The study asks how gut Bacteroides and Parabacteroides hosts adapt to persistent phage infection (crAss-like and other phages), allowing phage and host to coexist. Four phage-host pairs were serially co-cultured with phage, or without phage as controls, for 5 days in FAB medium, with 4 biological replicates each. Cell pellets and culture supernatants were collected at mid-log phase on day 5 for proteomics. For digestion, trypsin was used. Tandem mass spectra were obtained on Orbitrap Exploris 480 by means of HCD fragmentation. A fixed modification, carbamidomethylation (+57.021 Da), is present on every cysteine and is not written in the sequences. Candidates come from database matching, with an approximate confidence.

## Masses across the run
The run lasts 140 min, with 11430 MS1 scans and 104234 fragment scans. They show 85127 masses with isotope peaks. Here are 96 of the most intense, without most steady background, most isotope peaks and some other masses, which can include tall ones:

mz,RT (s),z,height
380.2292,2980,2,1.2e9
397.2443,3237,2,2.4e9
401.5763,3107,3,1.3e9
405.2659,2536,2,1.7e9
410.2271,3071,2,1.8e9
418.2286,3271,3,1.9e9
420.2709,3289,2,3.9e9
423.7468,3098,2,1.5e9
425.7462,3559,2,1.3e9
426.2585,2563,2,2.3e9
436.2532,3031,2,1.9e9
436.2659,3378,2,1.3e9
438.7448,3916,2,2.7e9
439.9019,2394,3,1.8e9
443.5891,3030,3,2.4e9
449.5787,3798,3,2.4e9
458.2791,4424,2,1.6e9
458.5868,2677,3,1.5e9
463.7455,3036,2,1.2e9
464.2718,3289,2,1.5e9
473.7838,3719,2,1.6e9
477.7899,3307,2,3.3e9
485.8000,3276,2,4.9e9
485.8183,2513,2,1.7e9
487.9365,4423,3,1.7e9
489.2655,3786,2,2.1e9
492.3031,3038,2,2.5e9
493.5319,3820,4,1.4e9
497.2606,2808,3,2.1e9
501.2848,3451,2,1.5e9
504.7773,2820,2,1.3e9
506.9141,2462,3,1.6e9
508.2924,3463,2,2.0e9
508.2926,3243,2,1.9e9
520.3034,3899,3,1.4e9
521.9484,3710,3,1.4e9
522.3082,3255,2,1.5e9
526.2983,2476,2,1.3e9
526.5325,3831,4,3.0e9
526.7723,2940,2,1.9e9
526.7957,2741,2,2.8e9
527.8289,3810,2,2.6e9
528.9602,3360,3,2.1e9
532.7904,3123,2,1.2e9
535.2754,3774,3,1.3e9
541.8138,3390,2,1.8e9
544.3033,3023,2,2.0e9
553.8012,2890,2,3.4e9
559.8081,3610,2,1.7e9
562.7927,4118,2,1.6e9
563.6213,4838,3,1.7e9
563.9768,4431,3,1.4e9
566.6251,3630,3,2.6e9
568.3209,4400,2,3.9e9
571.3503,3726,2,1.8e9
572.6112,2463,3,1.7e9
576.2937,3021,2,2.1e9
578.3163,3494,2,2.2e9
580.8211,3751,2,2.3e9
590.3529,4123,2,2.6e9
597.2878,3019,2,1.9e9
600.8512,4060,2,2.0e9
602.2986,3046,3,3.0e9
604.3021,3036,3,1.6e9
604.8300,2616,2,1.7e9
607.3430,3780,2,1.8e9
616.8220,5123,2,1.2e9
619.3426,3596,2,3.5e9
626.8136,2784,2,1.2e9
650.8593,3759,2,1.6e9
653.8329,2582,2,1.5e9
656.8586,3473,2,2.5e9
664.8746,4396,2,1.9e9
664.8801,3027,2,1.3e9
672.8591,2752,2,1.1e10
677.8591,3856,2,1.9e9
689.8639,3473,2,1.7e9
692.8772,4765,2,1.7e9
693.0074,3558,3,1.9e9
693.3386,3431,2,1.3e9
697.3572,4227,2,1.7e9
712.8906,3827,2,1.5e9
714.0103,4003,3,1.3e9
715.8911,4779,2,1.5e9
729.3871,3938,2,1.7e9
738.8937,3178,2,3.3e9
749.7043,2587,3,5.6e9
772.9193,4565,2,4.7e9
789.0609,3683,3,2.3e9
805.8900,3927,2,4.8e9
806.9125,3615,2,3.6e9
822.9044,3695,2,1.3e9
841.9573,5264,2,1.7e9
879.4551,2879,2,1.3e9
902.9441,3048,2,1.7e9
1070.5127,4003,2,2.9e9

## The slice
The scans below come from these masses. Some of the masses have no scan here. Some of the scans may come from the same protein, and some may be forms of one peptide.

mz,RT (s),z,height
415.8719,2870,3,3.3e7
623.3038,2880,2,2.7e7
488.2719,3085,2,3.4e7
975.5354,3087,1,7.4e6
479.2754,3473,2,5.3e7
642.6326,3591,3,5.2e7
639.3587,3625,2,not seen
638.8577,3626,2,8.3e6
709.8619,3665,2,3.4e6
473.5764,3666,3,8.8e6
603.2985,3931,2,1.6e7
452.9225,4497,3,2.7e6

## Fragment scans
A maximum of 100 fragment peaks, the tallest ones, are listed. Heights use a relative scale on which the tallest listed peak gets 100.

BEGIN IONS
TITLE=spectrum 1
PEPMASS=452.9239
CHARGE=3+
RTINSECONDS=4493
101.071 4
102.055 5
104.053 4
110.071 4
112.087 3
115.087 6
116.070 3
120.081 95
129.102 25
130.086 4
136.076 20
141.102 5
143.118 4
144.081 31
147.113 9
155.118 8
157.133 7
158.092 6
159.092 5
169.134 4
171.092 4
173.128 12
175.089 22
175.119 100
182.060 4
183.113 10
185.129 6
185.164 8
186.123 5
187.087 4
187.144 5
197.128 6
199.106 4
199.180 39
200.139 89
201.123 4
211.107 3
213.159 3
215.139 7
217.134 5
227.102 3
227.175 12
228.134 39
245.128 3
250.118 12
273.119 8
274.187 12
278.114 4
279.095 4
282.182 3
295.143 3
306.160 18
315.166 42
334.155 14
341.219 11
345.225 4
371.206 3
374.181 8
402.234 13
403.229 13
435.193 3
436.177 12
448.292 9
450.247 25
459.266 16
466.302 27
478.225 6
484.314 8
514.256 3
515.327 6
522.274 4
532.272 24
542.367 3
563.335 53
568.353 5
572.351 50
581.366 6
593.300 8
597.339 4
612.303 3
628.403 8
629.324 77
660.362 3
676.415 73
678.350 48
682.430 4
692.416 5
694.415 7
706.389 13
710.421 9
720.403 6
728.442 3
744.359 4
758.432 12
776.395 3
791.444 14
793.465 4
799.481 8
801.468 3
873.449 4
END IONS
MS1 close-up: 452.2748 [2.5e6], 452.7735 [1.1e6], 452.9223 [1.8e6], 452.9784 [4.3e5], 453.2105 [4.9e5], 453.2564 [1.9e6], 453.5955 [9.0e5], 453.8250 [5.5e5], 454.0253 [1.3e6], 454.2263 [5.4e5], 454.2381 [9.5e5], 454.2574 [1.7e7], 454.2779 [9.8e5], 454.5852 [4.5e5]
Hits:
- ELKLPFPEEVR | 99%
From: DUF4157 domain-containing protein (DW712_02965, A0A414LI26, Bacteroides intestinalis)
Peaks accounted for:
| m/z | ion |
|---|---|
| 175.119 | y1 |
| 274.187 | y2 |
| 403.229 | y3 |
| 532.272 | y4 |
| 629.324 | y5 |
| 315.166 | y5++ |
| 776.395 | y6 |
| 873.449 | y7 |
| 484.314 | b4 |
| 581.366 | b5 |
| 158.092 | y1-NH3 |
| 612.303 | y5-NH3 |
| 306.160 | y5-H2O++ |
| 466.302 | b4-H2O |
| 282.182 | b5-H2O++ |
| 710.421 | b6-H2O |
| 102.055 | a1 |
| 215.139 | a2 |
| 112.087 | Imm-R-NH3 |
| 120.081 | Imm-F |

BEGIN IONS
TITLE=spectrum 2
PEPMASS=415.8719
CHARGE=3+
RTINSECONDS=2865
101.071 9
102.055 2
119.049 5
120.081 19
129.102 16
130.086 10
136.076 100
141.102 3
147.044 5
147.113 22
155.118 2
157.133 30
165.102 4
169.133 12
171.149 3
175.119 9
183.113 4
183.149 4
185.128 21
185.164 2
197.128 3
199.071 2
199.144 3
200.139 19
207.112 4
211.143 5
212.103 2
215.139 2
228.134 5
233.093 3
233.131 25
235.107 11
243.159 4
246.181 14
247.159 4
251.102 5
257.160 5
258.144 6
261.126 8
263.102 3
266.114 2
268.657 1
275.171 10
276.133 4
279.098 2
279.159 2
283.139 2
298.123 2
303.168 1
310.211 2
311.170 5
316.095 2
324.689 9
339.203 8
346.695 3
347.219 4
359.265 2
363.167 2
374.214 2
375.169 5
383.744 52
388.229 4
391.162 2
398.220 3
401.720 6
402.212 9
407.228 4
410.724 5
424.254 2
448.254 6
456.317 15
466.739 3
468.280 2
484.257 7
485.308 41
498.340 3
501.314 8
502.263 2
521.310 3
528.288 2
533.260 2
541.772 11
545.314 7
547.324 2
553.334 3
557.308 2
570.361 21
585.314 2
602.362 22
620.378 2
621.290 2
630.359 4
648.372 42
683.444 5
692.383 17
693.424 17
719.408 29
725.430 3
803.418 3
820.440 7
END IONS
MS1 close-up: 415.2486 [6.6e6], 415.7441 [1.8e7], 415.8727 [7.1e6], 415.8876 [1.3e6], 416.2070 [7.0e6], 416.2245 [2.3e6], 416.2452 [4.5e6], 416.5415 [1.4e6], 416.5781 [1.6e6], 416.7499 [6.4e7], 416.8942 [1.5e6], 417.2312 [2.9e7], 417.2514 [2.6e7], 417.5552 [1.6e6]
Hits:
- YDFQFQNKR | 99%
From: Vitamin B12-dependent ribonucleotide reductase (DWX27_15670, A0A3E4KYZ8, Bacteroides intestinalis)
Peaks accounted for:
| m/z | ion |
|---|---|
| 175.119 | y1 |
| 545.314 | y4 |
| 692.383 | y5 |
| 346.695 | y5++ |
| 820.440 | y6 |
| 410.724 | y6++ |
| 484.257 | y7++ |
| 541.772 | y8++ |
| 279.098 | b2 |
| 528.288 | y4-NH3 |
| 803.418 | y6-NH3 |
| 402.212 | y6-NH3++ |
| 533.260 | y8-NH3++ |
| 251.102 | a2 |
| 391.162 | internal DFQ |
| 101.071 | Imm-Q |
| 120.081 | Imm-F |
| 136.076 | Imm-Y |

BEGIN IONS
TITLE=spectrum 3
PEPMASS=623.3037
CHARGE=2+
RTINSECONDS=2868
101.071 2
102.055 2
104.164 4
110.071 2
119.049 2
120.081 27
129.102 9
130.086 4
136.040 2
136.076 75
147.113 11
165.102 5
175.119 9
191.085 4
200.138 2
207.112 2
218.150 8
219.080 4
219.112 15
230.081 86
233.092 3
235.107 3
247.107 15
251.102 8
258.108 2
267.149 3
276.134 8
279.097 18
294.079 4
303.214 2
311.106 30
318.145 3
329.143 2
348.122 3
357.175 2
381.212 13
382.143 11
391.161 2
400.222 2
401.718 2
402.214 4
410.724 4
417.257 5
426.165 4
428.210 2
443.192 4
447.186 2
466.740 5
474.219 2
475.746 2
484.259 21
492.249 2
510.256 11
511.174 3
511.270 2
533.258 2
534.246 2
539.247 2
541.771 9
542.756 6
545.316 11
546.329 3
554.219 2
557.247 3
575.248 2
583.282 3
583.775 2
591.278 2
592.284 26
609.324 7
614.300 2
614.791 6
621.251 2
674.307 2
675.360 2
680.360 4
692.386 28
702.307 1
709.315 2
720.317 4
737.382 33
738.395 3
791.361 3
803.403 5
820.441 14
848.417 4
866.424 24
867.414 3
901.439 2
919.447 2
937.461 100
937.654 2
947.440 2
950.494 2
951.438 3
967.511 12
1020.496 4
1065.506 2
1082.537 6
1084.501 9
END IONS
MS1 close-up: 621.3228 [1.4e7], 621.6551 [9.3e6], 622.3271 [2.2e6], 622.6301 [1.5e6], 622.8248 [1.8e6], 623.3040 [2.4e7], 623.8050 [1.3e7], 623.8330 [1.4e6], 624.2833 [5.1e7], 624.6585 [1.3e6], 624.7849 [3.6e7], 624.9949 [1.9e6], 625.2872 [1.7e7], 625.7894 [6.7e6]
Same neutral mass as scan 2, at another charge and at about the same time. Recurring here: that scan's b2, y1, y4, y5, y6, y6++, y7++ and y8++.
Hits:
- YDFQFQNKR | 99%
From: Vitamin B12-dependent ribonucleotide reductase (DWX27_15670, A0A3E4KYZ8, Bacteroides intestinalis)
Peaks accounted for:
| m/z | ion |
|---|---|
| 175.119 | y1 |
| 303.214 | y2 |
| 417.257 | y3 |
| 545.316 | y4 |
| 692.386 | y5 |
| 820.441 | y6 |
| 410.724 | y6++ |
| 967.511 | y7 |
| 484.259 | y7++ |
| 1082.537 | y8 |
| 541.771 | y8++ |
| 279.097 | b2 |
| 426.165 | b3 |
| 554.219 | b4 |
| 675.360 | y5-NH3 |
| 402.214 | y6-NH3++ |
| 475.746 | y7-NH3++ |
| 1065.506 | y8-NH3 |
| 533.258 | y8-NH3++ |
| 251.102 | a2 |
| 614.300 | precursor-H2O++ |
| 614.791 | precursor-NH3++ |
| 391.161 | internal DFQ |
| 101.071 | Imm-Q |
| 120.081 | Imm-F |
| 136.076 | Imm-Y |
Probable second peptide in the scan: YM[+15.9949]AEGAVEYAK, 2+, precursor 624.28. Ions: y1 147.113, y2 218.150, b2 311.106, y3 381.212, b3 382.143, y4 510.256, y5 609.324, y6 680.360, y7 737.382, y8 866.424, y9 937.461, y10 1084.501

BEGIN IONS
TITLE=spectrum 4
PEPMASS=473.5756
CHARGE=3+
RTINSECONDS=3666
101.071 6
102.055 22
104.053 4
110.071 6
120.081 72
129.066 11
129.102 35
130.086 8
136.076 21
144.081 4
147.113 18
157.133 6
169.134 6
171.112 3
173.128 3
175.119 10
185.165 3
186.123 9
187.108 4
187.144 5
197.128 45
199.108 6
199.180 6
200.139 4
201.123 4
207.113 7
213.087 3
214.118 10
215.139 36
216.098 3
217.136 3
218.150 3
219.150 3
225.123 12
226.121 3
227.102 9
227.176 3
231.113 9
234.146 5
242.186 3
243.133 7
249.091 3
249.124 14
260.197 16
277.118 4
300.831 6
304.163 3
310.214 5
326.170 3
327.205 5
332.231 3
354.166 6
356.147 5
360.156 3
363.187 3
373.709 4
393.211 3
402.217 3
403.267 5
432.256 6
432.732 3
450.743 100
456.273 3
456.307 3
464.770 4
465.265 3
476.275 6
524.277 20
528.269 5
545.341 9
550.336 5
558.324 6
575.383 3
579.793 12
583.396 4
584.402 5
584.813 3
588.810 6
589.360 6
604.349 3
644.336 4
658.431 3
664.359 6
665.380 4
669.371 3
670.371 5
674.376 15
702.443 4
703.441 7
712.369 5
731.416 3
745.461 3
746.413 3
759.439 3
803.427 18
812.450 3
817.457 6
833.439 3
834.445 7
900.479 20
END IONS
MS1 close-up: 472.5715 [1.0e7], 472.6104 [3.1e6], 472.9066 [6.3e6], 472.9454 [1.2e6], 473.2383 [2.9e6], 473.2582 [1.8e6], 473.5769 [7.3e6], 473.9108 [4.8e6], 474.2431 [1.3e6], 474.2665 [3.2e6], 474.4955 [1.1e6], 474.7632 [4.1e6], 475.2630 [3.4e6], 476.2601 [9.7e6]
Hits:
- EIEFPEELKER | 99%
From: DUF4157 domain-containing protein (DW712_02965, A0A414LI26, Bacteroides intestinalis)
Peaks accounted for:
| m/z | ion |
|---|---|
| 175.119 | y1 |
| 304.163 | y2 |
| 432.256 | y3 |
| 545.341 | y4 |
| 803.427 | y6 |
| 402.217 | y6++ |
| 900.479 | y7 |
| 450.743 | y7++ |
| 524.277 | y8++ |
| 243.133 | b2 |
| 393.211 | y6-H2O++ |
| 579.793 | y9-H2O++ |
| 225.123 | b2-H2O |
| 354.166 | b3-H2O |
| 102.055 | a1 |
| 215.139 | a2 |
| 199.108 | internal PE-CO |
| 227.102 | internal PE |
| 242.186 | internal LK |
| 249.124 | internal EF-CO |
| 277.118 | internal EF |
| 356.147 | internal PEE |
| 120.081 | Imm-F |

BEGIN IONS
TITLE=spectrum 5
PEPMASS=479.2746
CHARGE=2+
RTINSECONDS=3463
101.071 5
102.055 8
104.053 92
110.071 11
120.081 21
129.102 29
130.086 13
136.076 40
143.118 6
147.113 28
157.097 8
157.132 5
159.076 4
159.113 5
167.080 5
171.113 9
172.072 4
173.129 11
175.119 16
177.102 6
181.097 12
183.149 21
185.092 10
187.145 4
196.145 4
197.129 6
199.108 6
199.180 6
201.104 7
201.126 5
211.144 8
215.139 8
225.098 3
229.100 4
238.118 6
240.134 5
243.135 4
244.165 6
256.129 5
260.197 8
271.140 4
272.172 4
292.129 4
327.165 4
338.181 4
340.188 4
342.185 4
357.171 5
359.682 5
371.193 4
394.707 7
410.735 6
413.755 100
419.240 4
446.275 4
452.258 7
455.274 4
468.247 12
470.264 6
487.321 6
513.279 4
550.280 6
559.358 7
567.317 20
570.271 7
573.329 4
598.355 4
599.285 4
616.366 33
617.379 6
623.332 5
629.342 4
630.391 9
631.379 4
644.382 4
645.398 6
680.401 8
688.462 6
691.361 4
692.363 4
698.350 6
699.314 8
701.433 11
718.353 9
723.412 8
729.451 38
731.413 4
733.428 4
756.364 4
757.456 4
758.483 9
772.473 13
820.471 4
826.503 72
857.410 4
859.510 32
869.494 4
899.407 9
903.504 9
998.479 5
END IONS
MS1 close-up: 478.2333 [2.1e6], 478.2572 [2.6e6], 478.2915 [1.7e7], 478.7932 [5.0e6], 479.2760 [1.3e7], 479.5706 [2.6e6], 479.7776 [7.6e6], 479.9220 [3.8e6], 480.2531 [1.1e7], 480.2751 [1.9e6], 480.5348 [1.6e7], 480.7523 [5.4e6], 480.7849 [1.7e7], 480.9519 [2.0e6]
Hits:
- MPIEQVIK | 99%
From: Vitamin B12-dependent ribonucleotide reductase (DWX27_15670, A0A3E4KYZ8, Bacteroides intestinalis)
Peaks accounted for:
| m/z | ion |
|---|---|
| 147.113 | y1 |
| 260.197 | y2 |
| 487.321 | y4 |
| 244.165 | y4++ |
| 616.366 | y5 |
| 729.451 | y6 |
| 826.503 | y7 |
| 413.755 | y7++ |
| 229.100 | b2 |
| 342.185 | b3 |
| 599.285 | b5 |
| 698.350 | b6 |
| 129.102 | y1-H2O |
| 130.086 | y1-NH3 |
| 598.355 | y5-H2O |
| 201.104 | a2 |
| 183.149 | internal PI-CO |
| 211.144 | internal PI |
| 243.135 | internal IE |
| 340.188 | internal PIE |
| 371.193 | internal IEQ |
| 468.247 | internal PIEQ |
| 470.264 | internal IEQV |
| 567.317 | internal PIEQV |
| 680.401 | internal PIEQVI |
| 101.071 | Imm-Q |
| 102.055 | Imm-E |
| 104.053 | Imm-M |
Probable second peptide in the scan: LTSHVGYEMFPR, 3+, precursor 479.57. Ions: y1 175.119, b2 215.139, y2 272.172, y3 419.240, y4 550.280, y7 899.407, y8 998.479

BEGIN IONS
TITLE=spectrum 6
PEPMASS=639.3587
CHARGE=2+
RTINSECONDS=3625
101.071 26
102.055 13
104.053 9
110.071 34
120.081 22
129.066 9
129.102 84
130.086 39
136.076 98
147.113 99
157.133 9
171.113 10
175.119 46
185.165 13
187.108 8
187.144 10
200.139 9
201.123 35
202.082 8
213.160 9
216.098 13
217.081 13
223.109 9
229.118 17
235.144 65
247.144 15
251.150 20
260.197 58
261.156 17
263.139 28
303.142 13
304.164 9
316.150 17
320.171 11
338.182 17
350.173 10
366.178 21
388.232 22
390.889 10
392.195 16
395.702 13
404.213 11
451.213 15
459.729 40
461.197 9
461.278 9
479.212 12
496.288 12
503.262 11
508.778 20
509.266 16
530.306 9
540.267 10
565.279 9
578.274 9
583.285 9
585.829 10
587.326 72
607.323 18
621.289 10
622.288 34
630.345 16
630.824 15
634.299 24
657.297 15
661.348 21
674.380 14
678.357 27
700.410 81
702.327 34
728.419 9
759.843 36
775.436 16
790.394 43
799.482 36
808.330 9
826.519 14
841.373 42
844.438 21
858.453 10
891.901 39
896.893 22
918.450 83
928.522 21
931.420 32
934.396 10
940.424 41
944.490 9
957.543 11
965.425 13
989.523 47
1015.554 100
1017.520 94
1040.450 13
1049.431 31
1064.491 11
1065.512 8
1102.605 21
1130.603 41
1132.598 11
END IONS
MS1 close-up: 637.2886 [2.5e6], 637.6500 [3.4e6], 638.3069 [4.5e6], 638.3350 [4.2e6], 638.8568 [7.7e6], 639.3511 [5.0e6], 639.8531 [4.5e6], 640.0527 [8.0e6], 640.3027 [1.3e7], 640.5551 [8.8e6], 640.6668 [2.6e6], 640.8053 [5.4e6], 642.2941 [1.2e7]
Hits:
- YRMPIEQVIK picked at isotope +1 | 99%
From: Vitamin B12-dependent ribonucleotide reductase (DWX27_15670, A0A3E4KYZ8, Bacteroides intestinalis)
Peaks accounted for:
| m/z | ion |
|---|---|
| 147.113 | y1 |
| 260.197 | y2 |
| 957.543 | y8 |
| 320.171 | b2 |
| 451.213 | b3 |
| 661.348 | b5 |
| 790.394 | b6 |
| 395.702 | b6++ |
| 918.450 | b7 |
| 459.729 | b7++ |
| 1017.520 | b8 |
| 509.266 | b8++ |
| 1130.603 | b9 |
| 129.102 | y1-H2O |
| 130.086 | y1-NH3 |
| 303.142 | b2-NH3 |
| 989.523 | a8 |
| 1102.605 | a9 |
| 630.345 | precursor-NH3++ |
| 101.071 | Imm-Q |
| 102.055 | Imm-E |
| 104.053 | Imm-M |
| 136.076 | Imm-Y |

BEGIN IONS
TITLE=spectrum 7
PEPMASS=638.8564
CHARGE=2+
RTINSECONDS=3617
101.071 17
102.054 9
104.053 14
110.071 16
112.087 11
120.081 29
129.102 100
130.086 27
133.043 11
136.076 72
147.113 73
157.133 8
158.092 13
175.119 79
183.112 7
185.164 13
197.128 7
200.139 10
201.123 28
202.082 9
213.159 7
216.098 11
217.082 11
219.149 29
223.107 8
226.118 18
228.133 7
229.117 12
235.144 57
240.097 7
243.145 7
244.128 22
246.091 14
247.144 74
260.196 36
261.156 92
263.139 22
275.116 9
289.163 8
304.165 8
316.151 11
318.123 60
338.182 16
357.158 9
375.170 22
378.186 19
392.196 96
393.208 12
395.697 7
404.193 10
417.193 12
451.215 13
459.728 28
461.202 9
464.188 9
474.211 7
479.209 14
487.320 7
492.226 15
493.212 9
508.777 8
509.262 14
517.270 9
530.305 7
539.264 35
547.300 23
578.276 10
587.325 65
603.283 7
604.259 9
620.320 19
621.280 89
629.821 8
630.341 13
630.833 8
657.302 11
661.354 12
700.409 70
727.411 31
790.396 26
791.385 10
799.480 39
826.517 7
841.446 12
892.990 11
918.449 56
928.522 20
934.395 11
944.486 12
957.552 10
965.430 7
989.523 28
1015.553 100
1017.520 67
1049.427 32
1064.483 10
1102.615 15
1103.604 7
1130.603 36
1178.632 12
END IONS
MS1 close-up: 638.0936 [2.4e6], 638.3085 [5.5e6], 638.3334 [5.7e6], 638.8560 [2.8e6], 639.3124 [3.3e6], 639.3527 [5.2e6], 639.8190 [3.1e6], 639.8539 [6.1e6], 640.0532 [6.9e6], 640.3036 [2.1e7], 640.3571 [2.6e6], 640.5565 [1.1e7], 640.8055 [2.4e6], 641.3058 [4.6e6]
Against scan 5, the neutral mass is about 319.16 Da heavier. Shared peaks include that scan's y1, y2, y4 and y7. Shifted by that mass: that scan's b3 to 661.354 (b5 here), b5 to 918.449 (b7 here), b6 to 1017.520 (b8 here).
Hits:
- YRMPIEQVIK | 99%
From: Vitamin B12-dependent ribonucleotide reductase (DWX27_15670, A0A3E4KYZ8, Bacteroides intestinalis)
Peaks accounted for:
| m/z | ion |
|---|---|
| 147.113 | y1 |
| 260.196 | y2 |
| 487.320 | y4 |
| 826.517 | y7 |
| 957.552 | y8 |
| 451.215 | b3 |
| 661.354 | b5 |
| 790.396 | b6 |
| 395.697 | b6++ |
| 918.449 | b7 |
| 459.728 | b7++ |
| 1017.520 | b8 |
| 509.262 | b8++ |
| 1130.603 | b9 |
| 129.102 | y1-H2O |
| 130.086 | y1-NH3 |
| 989.523 | a8 |
| 630.341 | precursor-NH3++ |
| 101.071 | Imm-Q |
| 102.054 | Imm-E |
| 104.053 | Imm-M |
| 112.087 | Imm-R-NH3 |
| 136.076 | Imm-Y |
Probable second peptide in the scan: VYSEVIGNIQR, 2+, precursor 639.35. Ions: y1 175.119, b2 263.139, y4 530.305, y5 587.325, y6 700.409, y7 799.480, y8 928.522, y9 1015.553

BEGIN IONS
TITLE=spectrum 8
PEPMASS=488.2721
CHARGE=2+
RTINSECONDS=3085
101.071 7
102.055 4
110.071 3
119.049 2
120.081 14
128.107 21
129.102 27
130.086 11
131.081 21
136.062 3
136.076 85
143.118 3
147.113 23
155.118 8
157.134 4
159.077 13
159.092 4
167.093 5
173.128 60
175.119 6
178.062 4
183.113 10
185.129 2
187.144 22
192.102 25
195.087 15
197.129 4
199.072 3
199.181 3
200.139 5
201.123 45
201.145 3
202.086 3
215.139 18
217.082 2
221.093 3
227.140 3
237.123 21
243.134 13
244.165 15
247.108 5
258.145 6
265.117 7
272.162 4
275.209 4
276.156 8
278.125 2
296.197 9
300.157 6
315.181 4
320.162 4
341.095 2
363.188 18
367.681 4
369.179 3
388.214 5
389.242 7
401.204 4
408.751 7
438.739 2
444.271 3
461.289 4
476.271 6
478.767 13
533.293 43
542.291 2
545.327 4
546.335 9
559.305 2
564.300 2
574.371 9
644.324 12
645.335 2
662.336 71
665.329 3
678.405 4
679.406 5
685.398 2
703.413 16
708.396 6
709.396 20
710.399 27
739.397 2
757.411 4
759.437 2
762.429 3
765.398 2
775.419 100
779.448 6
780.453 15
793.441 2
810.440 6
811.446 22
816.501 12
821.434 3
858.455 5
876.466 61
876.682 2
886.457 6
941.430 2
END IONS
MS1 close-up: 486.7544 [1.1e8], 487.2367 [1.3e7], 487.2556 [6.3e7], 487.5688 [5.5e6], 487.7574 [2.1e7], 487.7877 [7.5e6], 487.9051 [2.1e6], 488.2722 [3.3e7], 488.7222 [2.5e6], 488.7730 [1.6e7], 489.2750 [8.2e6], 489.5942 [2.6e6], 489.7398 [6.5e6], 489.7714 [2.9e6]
Hits:
- VTIEGLSEK | 99%
From: Vitamin B12-dependent ribonucleotide reductase (DWX27_15670, A0A3E4KYZ8, Bacteroides intestinalis)
Peaks accounted for:
| m/z | ion |
|---|---|
| 147.113 | y1 |
| 276.156 | y2 |
| 363.188 | y3 |
| 476.271 | y4 |
| 533.293 | y5 |
| 662.336 | y6 |
| 775.419 | y7 |
| 388.214 | y7++ |
| 876.466 | y8 |
| 438.739 | y8++ |
| 201.123 | b2 |
| 129.102 | y1-H2O |
| 130.086 | y1-NH3 |
| 258.145 | y2-H2O |
| 644.324 | y6-H2O |
| 757.411 | y7-H2O |
| 858.455 | y8-H2O |
| 183.113 | b2-H2O |
| 296.197 | b3-H2O |
| 173.128 | a2 |
| 187.144 | internal TI-CO |
| 197.129 | internal TI-H2O |
| 199.072 | internal SE-H2O |
| 215.139 | internal TI |
| 217.082 | internal SE |
| 243.134 | internal IE |
| 300.157 | internal IEG |
| 102.055 | Imm-E |
Probable second peptide in the scan: SALEIWKK, 2+, precursor 487.79. Ions: b2 159.077, b3 272.162, y2 275.209, b4 401.204, y3 461.289, y4 574.371, y5 703.413, y6 816.501

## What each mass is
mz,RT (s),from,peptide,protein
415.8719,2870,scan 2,YDFQFQNKR,Vitamin B12-dependent ribonucleotide reductase (A0A3E4KYZ8)
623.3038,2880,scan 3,YDFQFQNKR,Vitamin B12-dependent ribonucleotide reductase (A0A3E4KYZ8)
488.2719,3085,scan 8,VTIEGLSEK,Vitamin B12-dependent ribonucleotide reductase (A0A3E4KYZ8)
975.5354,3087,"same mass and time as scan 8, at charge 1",VTIEGLSEK,Vitamin B12-dependent ribonucleotide reductase (A0A3E4KYZ8)
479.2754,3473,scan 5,MPIEQVIK,Vitamin B12-dependent ribonucleotide reductase (A0A3E4KYZ8)
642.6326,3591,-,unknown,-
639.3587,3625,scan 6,YRMPIEQVIK picked at isotope +1,Vitamin B12-dependent ribonucleotide reductase (A0A3E4KYZ8)
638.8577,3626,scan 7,YRMPIEQVIK,Vitamin B12-dependent ribonucleotide reductase (A0A3E4KYZ8)
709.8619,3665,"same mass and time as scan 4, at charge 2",EIEFPEELKER,DUF4157 domain-containing protein (A0A414LI26)
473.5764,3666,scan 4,EIEFPEELKER,DUF4157 domain-containing protein (A0A414LI26)
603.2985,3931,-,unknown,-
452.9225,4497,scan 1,ELKLPFPEEVR,DUF4157 domain-containing protein (A0A414LI26)

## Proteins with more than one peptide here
- Scans 1 and 4: 2 peptides of DUF4157 domain-containing protein (DW712_02965, A0A414LI26, Bacteroides intestinalis). These scans cover residues 111-121 and 190-200 of its 323 residues.
- Scans 2, 3, 5, 6, 7 and 8: 4 peptides of Vitamin B12-dependent ribonucleotide reductase (DWX27_15670, A0A3E4KYZ8, Bacteroides intestinalis). These scans cover residues 734-742, 746-754 and 772-781 of its 845 residues.